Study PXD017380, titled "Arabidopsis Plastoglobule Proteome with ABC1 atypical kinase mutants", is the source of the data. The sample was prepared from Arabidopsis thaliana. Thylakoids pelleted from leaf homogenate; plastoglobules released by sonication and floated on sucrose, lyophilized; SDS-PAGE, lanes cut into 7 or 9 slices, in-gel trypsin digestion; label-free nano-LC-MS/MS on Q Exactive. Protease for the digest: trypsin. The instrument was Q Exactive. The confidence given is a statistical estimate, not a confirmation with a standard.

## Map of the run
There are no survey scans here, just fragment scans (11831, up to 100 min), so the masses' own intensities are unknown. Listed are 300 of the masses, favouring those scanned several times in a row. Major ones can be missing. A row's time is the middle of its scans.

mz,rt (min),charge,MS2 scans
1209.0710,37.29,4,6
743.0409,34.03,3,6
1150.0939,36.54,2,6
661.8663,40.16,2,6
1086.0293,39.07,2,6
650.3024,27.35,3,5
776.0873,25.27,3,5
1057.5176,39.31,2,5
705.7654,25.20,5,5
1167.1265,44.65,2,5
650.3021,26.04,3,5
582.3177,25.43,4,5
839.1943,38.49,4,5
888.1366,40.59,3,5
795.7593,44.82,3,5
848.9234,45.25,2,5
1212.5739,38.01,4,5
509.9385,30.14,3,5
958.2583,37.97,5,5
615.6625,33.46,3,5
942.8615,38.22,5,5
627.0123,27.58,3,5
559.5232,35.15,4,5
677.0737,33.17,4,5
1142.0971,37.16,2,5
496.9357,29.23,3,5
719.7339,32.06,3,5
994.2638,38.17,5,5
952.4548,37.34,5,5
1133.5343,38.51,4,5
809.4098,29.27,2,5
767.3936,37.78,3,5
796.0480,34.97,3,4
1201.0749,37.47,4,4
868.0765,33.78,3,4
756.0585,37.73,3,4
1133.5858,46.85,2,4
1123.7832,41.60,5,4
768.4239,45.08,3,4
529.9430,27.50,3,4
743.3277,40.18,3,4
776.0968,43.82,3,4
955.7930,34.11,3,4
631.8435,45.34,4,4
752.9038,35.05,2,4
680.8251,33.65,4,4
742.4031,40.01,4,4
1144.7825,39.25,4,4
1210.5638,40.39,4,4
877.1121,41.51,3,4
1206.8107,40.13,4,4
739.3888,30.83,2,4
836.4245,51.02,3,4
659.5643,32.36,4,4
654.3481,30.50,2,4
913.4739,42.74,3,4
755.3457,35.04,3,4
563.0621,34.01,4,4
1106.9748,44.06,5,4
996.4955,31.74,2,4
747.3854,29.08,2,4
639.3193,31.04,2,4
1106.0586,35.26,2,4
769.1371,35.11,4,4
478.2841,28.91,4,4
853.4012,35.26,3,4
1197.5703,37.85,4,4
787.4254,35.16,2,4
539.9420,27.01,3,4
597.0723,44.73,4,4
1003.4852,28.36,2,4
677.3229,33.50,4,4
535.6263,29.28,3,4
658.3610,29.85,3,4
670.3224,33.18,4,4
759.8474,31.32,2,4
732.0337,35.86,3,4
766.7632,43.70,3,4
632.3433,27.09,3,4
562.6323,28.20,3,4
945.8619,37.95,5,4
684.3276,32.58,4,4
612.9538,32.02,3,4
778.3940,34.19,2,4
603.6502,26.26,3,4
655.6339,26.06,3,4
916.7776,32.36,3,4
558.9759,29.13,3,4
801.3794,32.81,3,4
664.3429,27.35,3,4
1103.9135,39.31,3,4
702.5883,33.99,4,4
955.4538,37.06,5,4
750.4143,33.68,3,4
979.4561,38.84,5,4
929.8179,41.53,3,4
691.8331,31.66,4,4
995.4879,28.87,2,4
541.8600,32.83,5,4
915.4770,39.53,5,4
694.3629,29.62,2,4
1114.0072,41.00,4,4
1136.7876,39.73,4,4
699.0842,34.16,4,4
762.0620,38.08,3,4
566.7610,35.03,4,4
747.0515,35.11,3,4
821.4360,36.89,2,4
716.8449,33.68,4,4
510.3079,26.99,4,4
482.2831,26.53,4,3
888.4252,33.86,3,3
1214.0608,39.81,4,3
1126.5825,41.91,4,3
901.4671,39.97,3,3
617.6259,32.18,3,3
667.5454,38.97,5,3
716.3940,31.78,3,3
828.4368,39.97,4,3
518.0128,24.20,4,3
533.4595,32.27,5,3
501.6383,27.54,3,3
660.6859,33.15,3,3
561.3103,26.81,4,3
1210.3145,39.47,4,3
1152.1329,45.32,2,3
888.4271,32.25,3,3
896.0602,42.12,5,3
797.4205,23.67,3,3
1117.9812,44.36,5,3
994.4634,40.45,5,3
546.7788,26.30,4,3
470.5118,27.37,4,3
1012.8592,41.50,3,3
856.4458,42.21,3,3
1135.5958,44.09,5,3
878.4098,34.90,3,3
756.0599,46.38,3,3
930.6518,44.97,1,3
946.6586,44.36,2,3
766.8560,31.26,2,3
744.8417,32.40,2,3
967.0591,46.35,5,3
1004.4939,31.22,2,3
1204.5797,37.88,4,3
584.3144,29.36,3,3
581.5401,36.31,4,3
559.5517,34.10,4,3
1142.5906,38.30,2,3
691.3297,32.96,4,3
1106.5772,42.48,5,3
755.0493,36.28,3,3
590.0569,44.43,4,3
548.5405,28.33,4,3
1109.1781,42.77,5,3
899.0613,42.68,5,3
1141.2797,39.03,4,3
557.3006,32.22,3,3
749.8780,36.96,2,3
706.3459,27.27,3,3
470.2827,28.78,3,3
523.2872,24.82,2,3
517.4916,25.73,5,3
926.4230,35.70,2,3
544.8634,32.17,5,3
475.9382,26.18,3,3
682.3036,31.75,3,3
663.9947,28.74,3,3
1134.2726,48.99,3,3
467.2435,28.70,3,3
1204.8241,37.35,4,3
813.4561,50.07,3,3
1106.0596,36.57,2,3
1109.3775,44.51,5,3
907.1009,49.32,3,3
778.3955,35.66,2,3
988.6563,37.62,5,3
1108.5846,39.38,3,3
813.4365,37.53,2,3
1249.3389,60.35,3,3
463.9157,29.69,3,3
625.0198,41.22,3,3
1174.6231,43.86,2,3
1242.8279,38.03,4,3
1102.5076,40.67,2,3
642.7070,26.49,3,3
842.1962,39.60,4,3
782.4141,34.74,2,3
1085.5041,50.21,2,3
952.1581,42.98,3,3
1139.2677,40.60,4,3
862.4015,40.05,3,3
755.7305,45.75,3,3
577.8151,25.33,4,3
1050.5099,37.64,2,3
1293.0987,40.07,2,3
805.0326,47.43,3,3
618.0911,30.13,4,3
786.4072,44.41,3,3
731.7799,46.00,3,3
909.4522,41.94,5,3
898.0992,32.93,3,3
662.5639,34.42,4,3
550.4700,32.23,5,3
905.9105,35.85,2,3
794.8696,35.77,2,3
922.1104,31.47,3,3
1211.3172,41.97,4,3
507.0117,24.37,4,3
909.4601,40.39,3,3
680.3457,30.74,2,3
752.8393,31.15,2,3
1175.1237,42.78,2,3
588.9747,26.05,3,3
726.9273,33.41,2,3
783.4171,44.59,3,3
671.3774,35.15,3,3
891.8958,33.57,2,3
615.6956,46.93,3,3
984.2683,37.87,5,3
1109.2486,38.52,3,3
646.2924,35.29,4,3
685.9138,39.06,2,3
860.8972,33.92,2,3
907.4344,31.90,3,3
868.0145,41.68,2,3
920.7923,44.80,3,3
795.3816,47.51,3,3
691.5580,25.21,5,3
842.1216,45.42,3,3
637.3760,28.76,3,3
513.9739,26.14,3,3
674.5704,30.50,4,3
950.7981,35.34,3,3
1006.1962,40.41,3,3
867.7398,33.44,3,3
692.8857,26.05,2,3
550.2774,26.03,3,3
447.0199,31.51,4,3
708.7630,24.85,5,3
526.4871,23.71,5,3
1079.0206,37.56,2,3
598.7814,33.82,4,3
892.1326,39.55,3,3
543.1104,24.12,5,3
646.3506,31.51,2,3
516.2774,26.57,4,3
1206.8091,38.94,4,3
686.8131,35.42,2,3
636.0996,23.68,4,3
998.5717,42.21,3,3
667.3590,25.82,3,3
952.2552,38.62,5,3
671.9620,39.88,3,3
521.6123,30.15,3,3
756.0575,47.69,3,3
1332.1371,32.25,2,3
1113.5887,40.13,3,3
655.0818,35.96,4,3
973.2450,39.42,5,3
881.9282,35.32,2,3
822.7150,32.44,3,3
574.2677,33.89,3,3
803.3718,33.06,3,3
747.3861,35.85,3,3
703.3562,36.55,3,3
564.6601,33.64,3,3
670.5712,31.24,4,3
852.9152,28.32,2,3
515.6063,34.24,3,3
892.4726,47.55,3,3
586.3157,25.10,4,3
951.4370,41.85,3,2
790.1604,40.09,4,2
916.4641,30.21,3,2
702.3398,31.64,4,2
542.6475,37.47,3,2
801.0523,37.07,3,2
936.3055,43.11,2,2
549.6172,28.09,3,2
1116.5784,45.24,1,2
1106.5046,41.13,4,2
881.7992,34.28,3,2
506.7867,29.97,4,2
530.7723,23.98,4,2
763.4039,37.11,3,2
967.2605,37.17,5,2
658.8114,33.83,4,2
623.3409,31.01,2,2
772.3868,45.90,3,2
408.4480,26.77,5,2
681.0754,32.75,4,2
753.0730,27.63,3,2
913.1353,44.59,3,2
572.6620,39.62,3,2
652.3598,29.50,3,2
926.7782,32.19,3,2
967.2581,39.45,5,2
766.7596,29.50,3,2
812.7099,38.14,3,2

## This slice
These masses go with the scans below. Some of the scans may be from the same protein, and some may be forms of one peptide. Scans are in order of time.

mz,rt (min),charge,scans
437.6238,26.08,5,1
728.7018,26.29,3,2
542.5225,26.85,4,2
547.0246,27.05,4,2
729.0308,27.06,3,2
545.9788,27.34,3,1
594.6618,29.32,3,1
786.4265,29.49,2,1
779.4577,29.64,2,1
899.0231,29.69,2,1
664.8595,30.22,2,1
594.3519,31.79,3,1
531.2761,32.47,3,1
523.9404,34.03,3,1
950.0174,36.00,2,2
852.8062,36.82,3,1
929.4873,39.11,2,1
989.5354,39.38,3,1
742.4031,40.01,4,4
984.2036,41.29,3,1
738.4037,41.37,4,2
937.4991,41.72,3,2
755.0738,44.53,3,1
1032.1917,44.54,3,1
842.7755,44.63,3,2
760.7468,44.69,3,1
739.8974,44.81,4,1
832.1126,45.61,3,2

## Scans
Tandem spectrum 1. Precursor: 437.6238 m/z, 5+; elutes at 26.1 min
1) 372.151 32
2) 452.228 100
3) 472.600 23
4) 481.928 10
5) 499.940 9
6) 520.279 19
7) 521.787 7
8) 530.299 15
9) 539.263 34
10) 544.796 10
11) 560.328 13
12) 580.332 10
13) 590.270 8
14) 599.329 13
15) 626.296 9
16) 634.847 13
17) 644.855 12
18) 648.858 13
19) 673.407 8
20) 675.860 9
Putative peptide: AHYVGKLENGKVFDSSYNR
Match probability: 90%
Peak identities:
- y3, 452.228
- b13+++, 481.928
- b14+++, 520.279
- y4, 539.263
- b11++, 599.329
- y5, 626.296
- b12++, 648.858

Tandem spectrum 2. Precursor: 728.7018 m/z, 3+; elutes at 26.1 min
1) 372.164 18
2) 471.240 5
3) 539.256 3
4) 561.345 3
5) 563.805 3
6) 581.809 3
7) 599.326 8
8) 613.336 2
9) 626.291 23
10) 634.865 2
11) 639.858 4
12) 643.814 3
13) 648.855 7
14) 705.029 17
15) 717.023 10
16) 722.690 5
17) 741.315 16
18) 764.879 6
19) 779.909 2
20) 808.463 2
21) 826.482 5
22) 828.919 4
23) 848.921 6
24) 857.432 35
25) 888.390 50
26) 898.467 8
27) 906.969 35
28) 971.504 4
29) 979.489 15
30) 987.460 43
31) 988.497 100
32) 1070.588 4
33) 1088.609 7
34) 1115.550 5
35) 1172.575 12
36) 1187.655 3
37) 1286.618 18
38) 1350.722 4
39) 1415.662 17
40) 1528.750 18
The same neutral mass as scan 1, at another charge and at about the same time. The peaks in common include scan 1's b11++, b12++, y4 and y5.
Putative peptide: AHYVGKLENGKVFDSSYNR
Match probability: 99%
Peak identities:
- b3, 372.164
- b4, 471.240
- y4, 539.256
- b11++, 599.326
- y5, 626.291
- b12-H2O++, 639.858
- y11++, 643.814
- b12++, 648.855
- precursor-H2O+++, 722.690
- y6, 741.315
- y13++, 764.879
- b14++, 779.909
- y14++, 828.919
- y15-NH3++, 848.921
- y15++, 857.432
- y7, 888.390
- b8, 898.467
- y16++, 906.969
- y17-H2O++, 979.489
- y8, 987.460
- y17++, 988.497
- y9, 1115.550
- y10, 1172.575
- y11, 1286.618
- y12, 1415.662
- y13, 1528.750

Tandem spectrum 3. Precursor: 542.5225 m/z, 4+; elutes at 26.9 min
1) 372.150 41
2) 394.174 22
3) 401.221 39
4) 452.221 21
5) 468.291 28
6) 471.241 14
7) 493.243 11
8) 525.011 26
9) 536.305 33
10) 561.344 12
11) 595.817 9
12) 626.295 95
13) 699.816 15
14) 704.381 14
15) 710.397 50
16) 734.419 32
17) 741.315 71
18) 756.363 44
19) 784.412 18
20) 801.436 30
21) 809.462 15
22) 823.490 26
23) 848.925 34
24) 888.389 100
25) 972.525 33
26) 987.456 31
Putative peptide: AHYVGKLEN(-nh3)GKVFDSSYNR
Match probability: 35%
Peak identities:
- y3, 452.221
- b4, 471.241
- y5, 626.295
- y12++, 699.816
- y6, 741.315
- y13++, 756.363
- y15++, 848.925
- y7, 888.389
- y8, 987.456

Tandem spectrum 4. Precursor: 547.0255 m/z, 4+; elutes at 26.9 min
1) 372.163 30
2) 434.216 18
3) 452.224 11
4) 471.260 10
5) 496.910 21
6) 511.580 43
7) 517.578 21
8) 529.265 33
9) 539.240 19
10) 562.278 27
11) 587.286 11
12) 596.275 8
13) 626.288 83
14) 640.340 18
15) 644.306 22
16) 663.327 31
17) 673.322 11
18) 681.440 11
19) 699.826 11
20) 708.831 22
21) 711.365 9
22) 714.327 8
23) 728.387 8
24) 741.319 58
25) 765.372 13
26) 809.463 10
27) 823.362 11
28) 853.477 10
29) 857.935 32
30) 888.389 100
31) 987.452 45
Compared with scan 2, the neutral mass is about 0.99 Da heavier. The peaks in common include scan 2's b3, y5, y6, y7 and y8. Shifted by that mass, divided by the ion's charge: that scan's y11++ to 644.306, y13++ to 765.372, y15++ to 857.935.
Putative peptide: AHYVGKLEN(deam)GKVFDSSYNR
Match probability: 90%
Peak identities:
- b3, 372.163
- y3-H2O, 434.216
- y3, 452.224
- y18++++, 529.265
- y5, 626.288
- b12-H2O++, 640.340
- y11++, 644.306
- y12-H2O++, 699.826
- y12++, 708.831
- y6, 741.319
- y13++, 765.372
- y15++, 857.935
- y7, 888.389
- y8, 987.452

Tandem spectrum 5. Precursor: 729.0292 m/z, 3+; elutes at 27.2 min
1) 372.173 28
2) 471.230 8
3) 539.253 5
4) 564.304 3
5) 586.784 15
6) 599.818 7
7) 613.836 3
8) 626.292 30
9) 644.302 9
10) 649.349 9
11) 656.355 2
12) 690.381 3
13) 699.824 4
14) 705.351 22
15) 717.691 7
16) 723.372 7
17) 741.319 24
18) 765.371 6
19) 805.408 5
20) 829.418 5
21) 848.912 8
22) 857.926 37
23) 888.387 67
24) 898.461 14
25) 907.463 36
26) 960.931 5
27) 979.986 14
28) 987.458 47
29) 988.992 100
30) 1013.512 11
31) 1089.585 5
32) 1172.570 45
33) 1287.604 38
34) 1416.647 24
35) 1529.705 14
Same neutral mass as scan 4, at another charge and at about the same time. Recurring here: scan 4's b3, y5, y6, y7, y8, y11++, y13++ and y15++.
Putative peptide: AHYVGKLEN(deam)GKVFDSSYNR
Match probability: 99%
Peak identities:
- b3, 372.173
- b4, 471.230
- y4, 539.253
- y10++, 586.784
- b11++, 599.818
- y5, 626.292
- y11++, 644.302
- b12++, 649.349
- b6, 656.355
- y12-H2O++, 699.824
- y18+++, 705.351
- y6, 741.319
- y13++, 765.371
- y14++, 829.418
- y15-H2O++, 848.912
- y15++, 857.926
- y7, 888.387
- y16++, 907.463
- y17-H2O++, 979.986
- y8, 987.458
- y17++, 988.992
- b9, 1013.512
- y10, 1172.570
- y11, 1287.604
- y12, 1416.647
- y13, 1529.705

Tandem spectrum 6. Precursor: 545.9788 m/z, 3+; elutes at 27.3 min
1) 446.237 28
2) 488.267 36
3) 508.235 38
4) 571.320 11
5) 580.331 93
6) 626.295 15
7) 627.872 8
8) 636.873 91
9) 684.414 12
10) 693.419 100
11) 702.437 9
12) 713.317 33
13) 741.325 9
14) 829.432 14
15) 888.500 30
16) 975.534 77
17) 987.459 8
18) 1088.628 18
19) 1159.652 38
Putative peptide: SYLIAISGEKKPAMK
Match probability: 99%
Peak identities:
- y9++, 488.267
- y11-H2O++, 571.320
- y11++, 580.331
- y12-H2O++, 627.872
- y12++, 636.873
- y13-H2O++, 684.414
- y13++, 693.419
- y6, 702.437
- y8, 888.500
- y9, 975.534
- y10, 1088.628
- y11, 1159.652

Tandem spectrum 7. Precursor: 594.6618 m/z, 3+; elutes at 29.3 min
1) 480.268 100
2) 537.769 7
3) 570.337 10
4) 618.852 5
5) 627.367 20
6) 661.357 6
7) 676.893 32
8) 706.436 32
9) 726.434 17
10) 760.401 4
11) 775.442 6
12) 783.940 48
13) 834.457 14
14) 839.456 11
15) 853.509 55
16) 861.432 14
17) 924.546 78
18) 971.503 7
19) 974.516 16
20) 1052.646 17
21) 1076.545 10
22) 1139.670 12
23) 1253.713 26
Putative peptide: NTDVVNSKAFLLPHAR
Match probability: 99%
Peak identities:
- y4, 480.268
- y10++, 570.337
- y11-NH3++, 618.852
- y11++, 627.367
- y12++, 676.893
- y6, 706.436
- y13++, 726.434
- b14-NH3++, 760.401
- y14-NH3++, 775.442
- y14++, 783.940
- y15++, 834.457
- y7, 853.509
- y8, 924.546
- y9, 1052.646
- b10, 1076.545
- y10, 1139.670
- y11, 1253.713

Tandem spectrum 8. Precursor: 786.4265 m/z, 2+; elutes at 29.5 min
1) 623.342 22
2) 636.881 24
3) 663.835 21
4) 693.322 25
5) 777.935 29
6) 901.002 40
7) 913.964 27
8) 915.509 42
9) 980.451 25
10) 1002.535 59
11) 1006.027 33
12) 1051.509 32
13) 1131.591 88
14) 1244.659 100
Putative peptide: DLVIESHDAAFKVK
Match probability: 99%
Peak identities:
- b12++, 663.835
- y8, 915.509
- b9, 980.451
- y9, 1002.535
- b10, 1051.509
- y10, 1131.591
- y11, 1244.659

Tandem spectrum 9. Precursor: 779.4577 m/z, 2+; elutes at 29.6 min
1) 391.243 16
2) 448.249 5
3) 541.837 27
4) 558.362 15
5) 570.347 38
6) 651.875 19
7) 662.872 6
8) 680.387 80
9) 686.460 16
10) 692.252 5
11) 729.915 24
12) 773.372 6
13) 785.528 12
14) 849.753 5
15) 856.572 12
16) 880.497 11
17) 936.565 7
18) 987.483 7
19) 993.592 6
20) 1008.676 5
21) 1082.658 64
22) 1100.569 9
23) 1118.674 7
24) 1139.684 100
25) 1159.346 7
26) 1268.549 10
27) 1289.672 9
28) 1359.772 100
Putative peptide: VVGYGPEAVKGQLIK
Match probability: 99%
Peak identities:
- y10++, 541.837
- y5, 558.362
- y11++, 570.347
- y12++, 651.875
- y13++, 680.387
- y6, 686.460
- y14++, 729.915
- b8, 773.372
- y7, 785.528
- y8, 856.572
- y10, 1082.658
- y11, 1139.684
- y13, 1359.772

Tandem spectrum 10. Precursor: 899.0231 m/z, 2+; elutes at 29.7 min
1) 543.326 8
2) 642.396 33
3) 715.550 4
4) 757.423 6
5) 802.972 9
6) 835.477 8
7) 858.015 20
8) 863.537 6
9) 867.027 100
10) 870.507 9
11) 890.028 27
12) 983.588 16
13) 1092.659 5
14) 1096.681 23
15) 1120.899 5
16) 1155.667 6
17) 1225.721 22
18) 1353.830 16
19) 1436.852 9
Putative peptide: KPAM(ox)KEIIIDVPLASR
Match probability: 99%
Peak identities:
- y5, 543.326
- y6, 642.396
- y7, 757.423
- b8-CH4SO, 863.537
- precursor-CH4SO++, 867.027
- y8, 870.507
- precursor-H2O++, 890.028
- y9, 983.588
- y10, 1096.681
- y11, 1225.721
- y12, 1353.830
- y13-CH4SO, 1436.852

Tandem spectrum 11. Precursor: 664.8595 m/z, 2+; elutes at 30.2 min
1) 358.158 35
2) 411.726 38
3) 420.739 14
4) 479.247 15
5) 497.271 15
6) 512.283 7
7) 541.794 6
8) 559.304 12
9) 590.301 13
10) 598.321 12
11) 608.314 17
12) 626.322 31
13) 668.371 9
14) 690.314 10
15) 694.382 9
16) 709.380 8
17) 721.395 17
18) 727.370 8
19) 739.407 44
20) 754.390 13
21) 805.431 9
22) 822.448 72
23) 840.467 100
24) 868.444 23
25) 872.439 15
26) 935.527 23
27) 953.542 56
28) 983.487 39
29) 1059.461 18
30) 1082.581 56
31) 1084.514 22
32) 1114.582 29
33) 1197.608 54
Putative peptide: LTNKPNATIEDL
Match probability: 99%
Peak identities:
- y3-H2O, 358.158
- b8-H2O++, 411.726
- int(PNATI), 497.271
- b10++, 541.794
- y5, 590.301
- y11++, 608.314
- b6, 668.371
- b7-H2O, 721.395
- b7, 739.407
- b8-H2O, 822.448
- b8, 840.467
- y8, 872.439
- b9-H2O, 935.527
- b9, 953.542
- b10, 1082.581
- y10, 1114.582
- b11, 1197.608

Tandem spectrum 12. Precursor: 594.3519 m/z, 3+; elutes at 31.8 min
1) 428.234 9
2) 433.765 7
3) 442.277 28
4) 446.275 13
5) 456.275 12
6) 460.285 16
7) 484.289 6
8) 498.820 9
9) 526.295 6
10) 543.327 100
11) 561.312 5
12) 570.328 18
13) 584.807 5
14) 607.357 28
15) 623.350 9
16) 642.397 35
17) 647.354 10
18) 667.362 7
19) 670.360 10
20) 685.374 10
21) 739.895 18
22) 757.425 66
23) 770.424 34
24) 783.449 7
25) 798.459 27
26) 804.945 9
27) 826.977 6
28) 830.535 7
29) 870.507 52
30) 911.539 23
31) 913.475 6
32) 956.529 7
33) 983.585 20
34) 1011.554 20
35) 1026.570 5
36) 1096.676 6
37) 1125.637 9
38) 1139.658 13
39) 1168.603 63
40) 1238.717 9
Compared with scan 10, the neutral mass is about 16.00 Da lighter. Shared peaks include that scan's y5, y6, y7, y8, y9 and y10.
Putative peptide: KPAMKEIIIDVPLASR
Match probability: 99%
Peak identities:
- b4, 428.234
- y4, 446.275
- b8++, 456.275
- y5-NH3, 526.295
- y5, 543.327
- b10++, 570.328
- y6, 642.397
- b6-H2O, 667.362
- int(PAMKEI), 670.360
- b6, 685.374
- y7, 757.425
- b7, 798.459
- y15++, 826.977
- y8, 870.507
- b8, 911.539
- y9, 983.585
- y10, 1096.676
- b10, 1139.658
- b11, 1238.717
Further peaks fit a co-eluting peptide: TAIQAKPDSVYFVVSR, charge 3, m/z 594.33; its peaks: y5 607.357, y6 770.424, y8 956.529, b10 1011.554, y10 1168.603

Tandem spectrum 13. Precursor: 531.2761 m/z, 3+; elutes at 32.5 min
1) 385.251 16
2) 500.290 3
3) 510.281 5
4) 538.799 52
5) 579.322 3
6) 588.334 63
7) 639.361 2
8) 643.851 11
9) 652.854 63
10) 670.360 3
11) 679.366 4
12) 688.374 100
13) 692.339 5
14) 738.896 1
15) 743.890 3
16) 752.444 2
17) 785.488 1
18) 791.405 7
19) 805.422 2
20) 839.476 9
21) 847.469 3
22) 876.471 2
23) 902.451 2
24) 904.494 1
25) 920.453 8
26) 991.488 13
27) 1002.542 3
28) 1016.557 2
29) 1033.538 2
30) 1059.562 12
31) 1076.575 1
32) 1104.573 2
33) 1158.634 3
Putative peptide: DTAEVGYSLRDLPR
Match probability: 99%
Peak identities:
- y3, 385.251
- y4, 500.290
- y8++, 510.281
- y9++, 538.799
- y10-H2O++, 579.322
- y10++, 588.334
- y5-NH3, 639.361
- y11-H2O++, 643.851
- y11++, 652.854
- y12-H2O++, 679.366
- y12++, 688.374
- y13++, 738.896
- y6-NH3, 752.444
- y7-NH3, 839.476
- y8-NH3, 1002.542
- y9-NH3, 1059.562
- y9, 1076.575
- y10-NH3, 1158.634

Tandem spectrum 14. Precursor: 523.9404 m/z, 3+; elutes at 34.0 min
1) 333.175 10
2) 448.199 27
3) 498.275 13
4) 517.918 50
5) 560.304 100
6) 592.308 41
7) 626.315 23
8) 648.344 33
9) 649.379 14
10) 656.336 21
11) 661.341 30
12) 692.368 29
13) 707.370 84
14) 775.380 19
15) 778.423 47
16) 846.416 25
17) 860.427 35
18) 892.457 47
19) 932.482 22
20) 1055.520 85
Putative peptide: WSLKYNAFGQDIK
Match probability: 99%
Peak identities:
- b4-NH3, 498.275
- y5, 560.304
- y10++, 592.308
- b5-NH3, 661.341
- y12++, 692.368
- y6, 707.370
- b6-NH3, 775.380
- y7, 778.423
- b7-NH3, 846.416
- y8, 892.457
- y9, 1055.520

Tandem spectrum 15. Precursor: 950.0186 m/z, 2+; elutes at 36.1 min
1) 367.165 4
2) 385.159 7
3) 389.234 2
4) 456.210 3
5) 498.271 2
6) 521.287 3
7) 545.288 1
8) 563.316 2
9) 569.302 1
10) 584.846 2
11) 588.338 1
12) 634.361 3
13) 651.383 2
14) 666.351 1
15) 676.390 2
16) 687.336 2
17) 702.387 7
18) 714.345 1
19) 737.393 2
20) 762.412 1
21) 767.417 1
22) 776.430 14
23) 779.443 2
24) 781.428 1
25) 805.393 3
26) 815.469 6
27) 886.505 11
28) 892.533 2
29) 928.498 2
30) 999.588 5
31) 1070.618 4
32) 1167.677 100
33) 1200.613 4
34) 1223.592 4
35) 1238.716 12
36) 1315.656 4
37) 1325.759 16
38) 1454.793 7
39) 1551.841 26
Putative peptide: LYAPESAPALALNAQIEK
Match probability: 99%
Peak identities:
- y3, 389.234
- y5, 588.338
- y6, 702.387
- b7-H2O, 714.345
- y15-H2O++, 767.417
- y15++, 776.430
- y7, 815.469
- y8, 886.505
- y9, 999.588
- y10, 1070.618
- y11, 1167.677
- y12, 1238.716
- y13, 1325.759
- y14, 1454.793
- y15, 1551.841

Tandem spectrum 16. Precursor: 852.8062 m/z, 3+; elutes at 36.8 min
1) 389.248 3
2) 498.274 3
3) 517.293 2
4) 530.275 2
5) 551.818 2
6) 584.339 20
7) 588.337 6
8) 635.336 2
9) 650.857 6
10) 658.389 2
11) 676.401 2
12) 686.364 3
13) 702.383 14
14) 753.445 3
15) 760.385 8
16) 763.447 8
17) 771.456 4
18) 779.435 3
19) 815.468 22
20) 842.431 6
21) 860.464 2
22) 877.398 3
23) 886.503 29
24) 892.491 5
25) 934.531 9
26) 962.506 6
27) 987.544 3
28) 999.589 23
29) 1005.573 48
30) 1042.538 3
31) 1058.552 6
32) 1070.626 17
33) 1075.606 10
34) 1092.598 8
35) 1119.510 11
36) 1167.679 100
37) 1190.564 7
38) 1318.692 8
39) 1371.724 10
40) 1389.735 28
Compared with scan 15, this peptide measures about 657.37 Da heavier. Shared peaks include scan 15's y5, y6, y7, y8, y9, y10 and y11.
Putative peptide: LESSLKLYAPESAPALALNAQIEK
Match probability: 99%
Peak identities:
- y4, 517.293
- b10++, 551.818
- y11++, 584.339
- y5, 588.337
- b6, 658.389
- b13-H2O++, 686.364
- y6, 702.383
- b7-H2O, 753.445
- b7, 771.456
- y7, 815.468
- y8, 886.503
- b8, 934.531
- b9-H2O, 987.544
- y9, 999.589
- b9, 1005.573
- y10, 1070.626
- y11, 1167.679
- b12, 1318.692
- b13-H2O, 1371.724
- b13, 1389.735

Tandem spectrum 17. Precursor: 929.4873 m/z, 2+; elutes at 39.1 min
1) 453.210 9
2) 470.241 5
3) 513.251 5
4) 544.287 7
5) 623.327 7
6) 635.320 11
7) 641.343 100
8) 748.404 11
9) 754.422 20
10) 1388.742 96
Putative peptide: AGNVQPYQFVLPPNWK
Match probability: 90%
Peak identities:
- b5-NH3, 453.210
- b5, 470.241
- y4, 544.287
- int(PYQFV), 635.320
- y5, 641.343
- int(PYQFVL), 748.404
- y6, 754.422
- y11, 1388.742

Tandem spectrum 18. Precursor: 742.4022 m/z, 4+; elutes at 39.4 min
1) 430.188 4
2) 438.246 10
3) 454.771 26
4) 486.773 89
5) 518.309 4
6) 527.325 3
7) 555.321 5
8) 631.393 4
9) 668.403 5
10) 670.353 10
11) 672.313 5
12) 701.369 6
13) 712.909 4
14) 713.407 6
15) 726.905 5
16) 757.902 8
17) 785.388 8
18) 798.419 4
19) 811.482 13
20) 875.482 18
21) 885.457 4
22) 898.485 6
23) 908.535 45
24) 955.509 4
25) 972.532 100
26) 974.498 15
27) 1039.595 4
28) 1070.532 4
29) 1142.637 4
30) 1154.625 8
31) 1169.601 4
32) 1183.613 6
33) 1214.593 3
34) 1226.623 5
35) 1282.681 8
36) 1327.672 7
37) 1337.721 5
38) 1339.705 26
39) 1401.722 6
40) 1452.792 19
Putative peptide: IGVGEVIKGWDQGILGSDGIPPM(ox)LTGGKR
Match probability: 90%
Peak identities:
- y8++, 438.246
- y9-CH4SO++, 454.771
- y9++, 486.773
- y5, 518.309
- a6, 527.325
- b6, 555.321
- y6, 631.393
- b7, 668.403
- b13++, 670.353
- y14++, 701.369
- b14++, 726.905
- y15++, 757.902
- y8-CH4SO, 811.482
- y8, 875.482
- y18-NH3++, 898.485
- y9-CH4SO, 908.535
- y9-NH3, 955.509
- y9, 972.532
- b10, 1039.595
- y11, 1142.637
- b11, 1154.625
- b12, 1282.681
- y13-NH3, 1327.672
- y14-CH4SO, 1337.721
- b13, 1339.705
- y14, 1401.722
- b14, 1452.792

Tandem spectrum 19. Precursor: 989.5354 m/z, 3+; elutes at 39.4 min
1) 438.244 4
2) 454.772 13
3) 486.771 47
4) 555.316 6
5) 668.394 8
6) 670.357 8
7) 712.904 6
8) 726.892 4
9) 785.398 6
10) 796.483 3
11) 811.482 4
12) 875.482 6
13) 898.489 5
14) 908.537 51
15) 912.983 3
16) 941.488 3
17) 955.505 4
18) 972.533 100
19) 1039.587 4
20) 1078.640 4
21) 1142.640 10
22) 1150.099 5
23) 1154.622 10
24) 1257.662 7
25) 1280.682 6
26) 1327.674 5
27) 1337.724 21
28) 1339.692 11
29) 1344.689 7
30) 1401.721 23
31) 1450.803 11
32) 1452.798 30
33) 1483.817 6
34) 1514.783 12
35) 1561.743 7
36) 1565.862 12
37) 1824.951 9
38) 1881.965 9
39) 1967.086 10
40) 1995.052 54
Same neutral mass as scan 18, at another charge and at about the same time. The peaks in common include that scan's b14, b14++, y8, y8++, y9, y9++, y11 and y14.
Putative peptide: IGVGEVIKGWDQGILGSDGIPPM(ox)LTGGKR
Match probability: 99%
Peak identities:
- y8++, 438.244
- y9-CH4SO++, 454.772
- y9++, 486.771
- b6, 555.316
- b7, 668.394
- b13++, 670.357
- b14++, 726.892
- b8, 796.483
- y8-CH4SO, 811.482
- y8, 875.482
- y18-NH3++, 898.489
- y9-CH4SO, 908.537
- b18++, 912.983
- b19++, 941.488
- y9-NH3, 955.505
- y9, 972.533
- b10, 1039.587
- y11-CH4SO, 1078.640
- y11, 1142.640
- y22++, 1150.099
- b11, 1154.622
- y12, 1257.662
- y13-NH3, 1327.674
- y14-CH4SO, 1337.724
- b13, 1339.692
- y13, 1344.689
- y14, 1401.721
- y15-CH4SO, 1450.803
- b14, 1452.798
- y15, 1514.783
- b15, 1565.862
- b18, 1824.951
- b19, 1881.965
- b20, 1995.052

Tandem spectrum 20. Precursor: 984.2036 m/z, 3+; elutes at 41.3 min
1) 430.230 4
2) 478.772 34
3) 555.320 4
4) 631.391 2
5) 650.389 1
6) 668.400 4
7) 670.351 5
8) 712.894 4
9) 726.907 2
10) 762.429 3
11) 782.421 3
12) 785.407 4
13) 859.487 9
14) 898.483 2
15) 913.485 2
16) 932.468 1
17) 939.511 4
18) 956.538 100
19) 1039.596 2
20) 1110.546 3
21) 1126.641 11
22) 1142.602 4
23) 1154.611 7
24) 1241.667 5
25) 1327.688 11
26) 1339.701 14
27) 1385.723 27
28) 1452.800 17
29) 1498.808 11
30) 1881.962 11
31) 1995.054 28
Against scan 18, the neutral mass is about 15.99 Da lighter. Recurring here: scan 18's b7, b10, b11, b13, b13++, b14, b14++ and y6. Shifted by that mass, divided by the ion's charge: scan 18's y8 to 859.487, y9 to 956.538, y9++ to 478.772, y11 to 1126.641, y14 to 1385.723.
Putative peptide: IGVGEVIKGWDQGILGSDGIPPMLTGGKR
Match probability: 99%
Peak identities:
- y9++, 478.772
- b6, 555.320
- y6, 631.391
- b7-H2O, 650.389
- b7, 668.400
- b13++, 670.351
- b14++, 726.907
- y7, 762.429
- y8, 859.487
- y9-NH3, 939.511
- y9, 956.538
- b10, 1039.596
- y11, 1126.641
- b11, 1154.611
- y12, 1241.667
- b13, 1339.701
- y14, 1385.723
- b14, 1452.800
- y15, 1498.808
- b19, 1881.962
- b20, 1995.054

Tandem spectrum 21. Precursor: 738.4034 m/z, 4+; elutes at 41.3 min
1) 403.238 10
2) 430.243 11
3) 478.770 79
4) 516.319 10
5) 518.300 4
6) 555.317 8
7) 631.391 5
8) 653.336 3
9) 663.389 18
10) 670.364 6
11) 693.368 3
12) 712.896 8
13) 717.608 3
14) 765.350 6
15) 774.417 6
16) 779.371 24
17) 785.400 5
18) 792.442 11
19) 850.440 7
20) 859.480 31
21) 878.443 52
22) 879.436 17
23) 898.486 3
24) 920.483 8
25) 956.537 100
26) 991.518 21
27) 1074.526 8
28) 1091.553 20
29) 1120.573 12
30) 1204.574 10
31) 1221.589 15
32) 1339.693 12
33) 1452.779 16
The same neutral mass as scan 20, in a different charge state and at about the same time. The peaks in common include scan 20's b6, b13, b13++, b14, y6, y8, y9 and y9++.
Putative peptide: IGVGEVIKGWDQGILGSDGIPPMLTGGKR
Match probability: 90%
Peak identities:
- y8++, 430.243
- y9++, 478.770
- y5, 518.300
- b6, 555.317
- y6, 631.391
- b13++, 670.364
- y14++, 693.368
- y8, 859.480
- y9, 956.537
- b13, 1339.693
- b14, 1452.779
Further peaks fit a co-eluting peptide: LGEHNIDVLEGNEQFINAAK, charge 3, m/z 737.71; its peaks: b7 779.371, y8 920.483, b9 991.518, y10 1091.553

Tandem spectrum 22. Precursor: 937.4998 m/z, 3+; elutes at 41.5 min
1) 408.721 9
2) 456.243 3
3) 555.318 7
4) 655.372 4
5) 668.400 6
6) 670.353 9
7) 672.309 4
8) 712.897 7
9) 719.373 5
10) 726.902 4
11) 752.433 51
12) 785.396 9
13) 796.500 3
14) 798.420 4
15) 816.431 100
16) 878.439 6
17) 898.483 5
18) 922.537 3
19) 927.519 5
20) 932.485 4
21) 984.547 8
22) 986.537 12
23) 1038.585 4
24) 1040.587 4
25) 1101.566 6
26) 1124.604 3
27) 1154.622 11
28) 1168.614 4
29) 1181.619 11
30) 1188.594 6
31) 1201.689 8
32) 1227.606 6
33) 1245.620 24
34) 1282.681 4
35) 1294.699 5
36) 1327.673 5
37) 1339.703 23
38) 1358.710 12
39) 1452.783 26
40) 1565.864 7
Against scan 18, this peptide measures about 156.10 Da lighter. Shared peaks include that scan's b6, b7, b11, b12, b13, b13++, b14 and b14++. Moved by the same mass, divided by the ion's charge: that scan's y8 to 719.373 (y7 here), y9 to 816.431 (y8 here), y9++ to 408.721 (y8++ here), y11 to 986.537 (y10 here), y14 to 1245.620 (y13 here).
Putative peptide: IGVGEVIKGWDQGILGSDGIPPM(ox)LTGGK
Match probability: 99%
Peak identities:
- y8++, 408.721
- b5, 456.243
- b6, 555.318
- b7, 668.400
- b13++, 670.353
- y7, 719.373
- b14++, 726.902
- y8-CH4SO, 752.433
- b8, 796.500
- y8-H2O, 798.420
- y8, 816.431
- y10-CH4SO, 922.537
- b19-H2O++, 932.485
- y10, 986.537
- y11, 1101.566
- y12-CH4SO, 1124.604
- b11, 1154.622
- b23++, 1168.614
- y13-CH4SO, 1181.619
- y12, 1188.594
- y13-H2O, 1227.606
- y13, 1245.620
- b12, 1282.681
- y14-CH4SO, 1294.699
- b13, 1339.703
- y14, 1358.710
- b14, 1452.783
- b15, 1565.864

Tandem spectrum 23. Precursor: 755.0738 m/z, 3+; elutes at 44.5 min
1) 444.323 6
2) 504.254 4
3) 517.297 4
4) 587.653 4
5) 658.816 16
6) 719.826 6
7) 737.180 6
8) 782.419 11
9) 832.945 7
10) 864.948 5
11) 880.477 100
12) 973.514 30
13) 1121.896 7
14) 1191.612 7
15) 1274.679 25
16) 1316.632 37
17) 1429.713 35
Putative peptide: GFIWPVAAYREFLN(-nh3)GDLIAK
Match probability: 30%
Peak identities:
- y4, 444.323
- b4, 504.254
- y14++, 782.419
- y16++, 880.477
- y17++, 973.514

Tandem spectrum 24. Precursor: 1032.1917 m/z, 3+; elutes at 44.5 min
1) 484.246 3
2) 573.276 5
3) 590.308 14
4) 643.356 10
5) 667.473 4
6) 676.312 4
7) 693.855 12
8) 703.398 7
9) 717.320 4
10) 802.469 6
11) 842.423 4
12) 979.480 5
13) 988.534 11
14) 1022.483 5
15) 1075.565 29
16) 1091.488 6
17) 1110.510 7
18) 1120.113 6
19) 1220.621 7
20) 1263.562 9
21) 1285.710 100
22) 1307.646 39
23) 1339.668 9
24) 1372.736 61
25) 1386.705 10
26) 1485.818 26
Putative peptide: not identified

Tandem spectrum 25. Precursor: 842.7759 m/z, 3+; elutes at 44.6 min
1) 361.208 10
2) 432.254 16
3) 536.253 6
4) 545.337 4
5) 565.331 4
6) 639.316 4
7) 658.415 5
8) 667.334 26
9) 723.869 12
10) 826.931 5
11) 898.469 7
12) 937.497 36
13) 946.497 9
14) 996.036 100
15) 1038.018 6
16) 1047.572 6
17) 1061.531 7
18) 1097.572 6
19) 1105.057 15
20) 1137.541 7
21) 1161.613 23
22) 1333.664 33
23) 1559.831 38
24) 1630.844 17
Putative peptide: GFIW(diox)PVAAYREFLNGDLIAKDV
Match probability: 40%
Peak identities:
- y3, 361.208
- y4, 432.254
- b4, 536.253
- y5, 545.337
- y6, 658.415
- y14++, 826.931
- y18++, 996.036
- y19++, 1105.057
- y20++, 1161.613

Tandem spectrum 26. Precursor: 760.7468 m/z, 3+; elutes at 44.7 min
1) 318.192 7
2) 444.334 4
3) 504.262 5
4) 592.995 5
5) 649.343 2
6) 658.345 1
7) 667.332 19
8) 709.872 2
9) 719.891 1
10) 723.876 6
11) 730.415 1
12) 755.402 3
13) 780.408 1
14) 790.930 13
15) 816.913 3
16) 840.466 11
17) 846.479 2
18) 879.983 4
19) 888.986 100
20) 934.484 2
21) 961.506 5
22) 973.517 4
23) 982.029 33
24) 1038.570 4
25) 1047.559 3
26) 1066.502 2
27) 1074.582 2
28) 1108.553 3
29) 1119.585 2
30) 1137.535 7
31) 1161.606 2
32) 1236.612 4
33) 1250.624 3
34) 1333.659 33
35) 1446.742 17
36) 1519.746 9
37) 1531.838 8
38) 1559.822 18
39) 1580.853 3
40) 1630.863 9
Putative peptide: GFIWPVAAYREFLNGDLIAK
Match probability: 90%
Peak identities:
- b4, 504.262
- y12++, 719.891
- y7, 730.415
- y13++, 755.402
- y14++, 790.930
- y15++, 840.466
- y16-H2O++, 879.983
- y16++, 888.986
- y17++, 982.029
- y18++, 1038.570
- b10, 1161.606
- y14, 1580.853

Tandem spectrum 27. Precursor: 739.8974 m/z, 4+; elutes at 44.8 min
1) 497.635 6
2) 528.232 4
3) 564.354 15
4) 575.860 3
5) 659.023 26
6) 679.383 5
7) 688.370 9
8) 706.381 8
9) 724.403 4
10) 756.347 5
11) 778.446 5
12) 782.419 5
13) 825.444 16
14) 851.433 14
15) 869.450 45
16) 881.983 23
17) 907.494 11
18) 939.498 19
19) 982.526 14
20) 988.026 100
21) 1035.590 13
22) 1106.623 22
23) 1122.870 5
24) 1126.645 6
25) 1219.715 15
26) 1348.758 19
Putative peptide: KFETLSYLPDLSDVELAKEVDYLLR
Match probability: 99%
Peak identities:
- int(PDLSD), 528.232
- y4, 564.354
- y17+++, 659.023
- y5, 679.383
- b6-H2O, 688.370
- b6, 706.381
- y12++, 724.403
- y6, 778.446
- y14++, 825.444
- b7-H2O, 851.433
- b7, 869.450
- y15++, 881.983
- y7, 907.494
- y16++, 939.498
- b8, 982.526
- y17++, 988.026
- y8, 1035.590
- y9, 1106.623
- y10, 1219.715
- y11, 1348.758

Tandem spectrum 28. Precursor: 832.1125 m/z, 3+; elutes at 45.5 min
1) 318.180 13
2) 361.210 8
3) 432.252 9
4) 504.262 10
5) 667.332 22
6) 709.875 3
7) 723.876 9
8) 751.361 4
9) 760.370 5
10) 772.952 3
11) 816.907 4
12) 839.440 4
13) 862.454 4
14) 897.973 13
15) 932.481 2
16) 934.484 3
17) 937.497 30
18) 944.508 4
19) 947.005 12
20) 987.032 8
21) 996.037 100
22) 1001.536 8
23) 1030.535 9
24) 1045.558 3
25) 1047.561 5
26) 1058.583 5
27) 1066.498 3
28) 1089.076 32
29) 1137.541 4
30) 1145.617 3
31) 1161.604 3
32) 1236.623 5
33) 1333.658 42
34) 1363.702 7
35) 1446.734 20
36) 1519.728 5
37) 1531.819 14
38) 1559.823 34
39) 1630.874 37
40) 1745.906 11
Relative to scan 26, the neutral mass is about 214.10 Da heavier. Shared peaks include scan 26's b4. Moved by the same mass, divided by the ion's charge: scan 26's y7 to 944.508 (y9 here), y13++ to 862.454 (y15++ here), y14++ to 897.973 (y16++ here), y16++ to 996.037 (y18++ here), y17++ to 1089.076 (y19++ here).
Putative peptide: GFIWPVAAYREFLNGDLIAKDV
Match probability: 90%
Peak identities:
- b3, 318.180
- y3, 361.210
- y4, 432.252
- b4, 504.262
- y15++, 862.454
- y16++, 897.973
- y9, 944.508
- y18-H2O++, 987.032
- y18++, 996.037
- y19++, 1089.076
- y20++, 1145.617

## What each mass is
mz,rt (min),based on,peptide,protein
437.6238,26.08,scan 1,AHYVGKLENGKVFDSSYNR,FKBP13
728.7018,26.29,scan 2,AHYVGKLENGKVFDSSYNR,FKBP13
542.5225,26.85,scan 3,AHYVGKLEN(-nh3)GKVFDSSYNR (only a guess),"FKBP13, if the peptide is right"
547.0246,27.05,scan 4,AHYVGKLEN(deam)GKVFDSSYNR,FKBP13
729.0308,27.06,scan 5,AHYVGKLEN(deam)GKVFDSSYNR,FKBP13
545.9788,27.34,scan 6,SYLIAISGEKKPAMK,PSAF
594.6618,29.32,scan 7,NTDVVNSKAFLLPHAR,CYP28
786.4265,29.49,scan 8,DLVIESHDAAFKVK,CYP74A
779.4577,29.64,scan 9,VVGYGPEAVKGQLIK,FKBP13
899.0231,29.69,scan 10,KPAM(ox)KEIIIDVPLASR,PSAF
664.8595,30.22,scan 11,LTNKPNATIEDL,PPD6
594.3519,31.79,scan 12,KPAMKEIIIDVPLASR,PSAF
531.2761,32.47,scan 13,DTAEVGYSLRDLPR,CYP28
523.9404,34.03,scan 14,WSLKYNAFGQDIK,Polyketide cyclase/dehydrase and lipid transport superfamily protein (Q94K52)
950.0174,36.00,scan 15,LYAPESAPALALNAQIEK,PSAF
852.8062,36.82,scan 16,LESSLKLYAPESAPALALNAQIEK,PSAF
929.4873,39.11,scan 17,AGNVQPYQFVLPPNWK,PPD6
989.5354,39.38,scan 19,IGVGEVIKGWDQGILGSDGIPPM(ox)LTGGKR,FKBP13
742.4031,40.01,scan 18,IGVGEVIKGWDQGILGSDGIPPM(ox)LTGGKR,FKBP13
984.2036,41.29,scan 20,IGVGEVIKGWDQGILGSDGIPPMLTGGKR,FKBP13
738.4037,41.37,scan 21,IGVGEVIKGWDQGILGSDGIPPMLTGGKR,FKBP13
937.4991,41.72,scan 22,IGVGEVIKGWDQGILGSDGIPPM(ox)LTGGK,FKBP13
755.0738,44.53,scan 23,GFIWPVAAYREFLN(-nh3)GDLIAK (only a guess),"PSAF, if the peptide is right"
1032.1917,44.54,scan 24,not assigned,-
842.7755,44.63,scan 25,GFIW(diox)PVAAYREFLNGDLIAKDV (only a guess),"PSAF, if the peptide is right"
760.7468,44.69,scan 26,GFIWPVAAYREFLNGDLIAK,PSAF
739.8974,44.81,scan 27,KFETLSYLPDLSDVELAKEVDYLLR,RBCS-2B (or a close relative)
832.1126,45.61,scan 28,GFIWPVAAYREFLNGDLIAKDV,PSAF

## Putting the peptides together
- Scans 1, 2, 4, 5, 9, 18, 19, 20, 21 and 22: 4 peptides of Peptidyl-prolyl cis-trans isomerase FKBP13, chloroplastic (FKBP13, Q9SCY2). These scans cover residues 99-132 and 140-168 of its 208 residues. Scan 3 may belong here too.
- Scans 6, 10, 12, 15, 16, 26 and 28: 6 peptides of Photosystem I reaction center subunit III, chloroplastic (PSAF, Q9SHE8). These scans cover residues 92-115, 170-195 and 200-221 of its 221 residues. Scans 23 and 25 may belong here too.
- Scans 7 and 13: 2 peptides of Peptidyl-prolyl cis-trans isomerase CYP28, chloroplastic (CYP28, O65220). These scans cover residues 131-160 of its 281 residues.
- Scans 11 and 17: 2 peptides of PsbP domain-containing protein 6, chloroplastic (PPD6, Q9LXX5). These scans cover residues 100-115 and 159-170 of its 262 residues.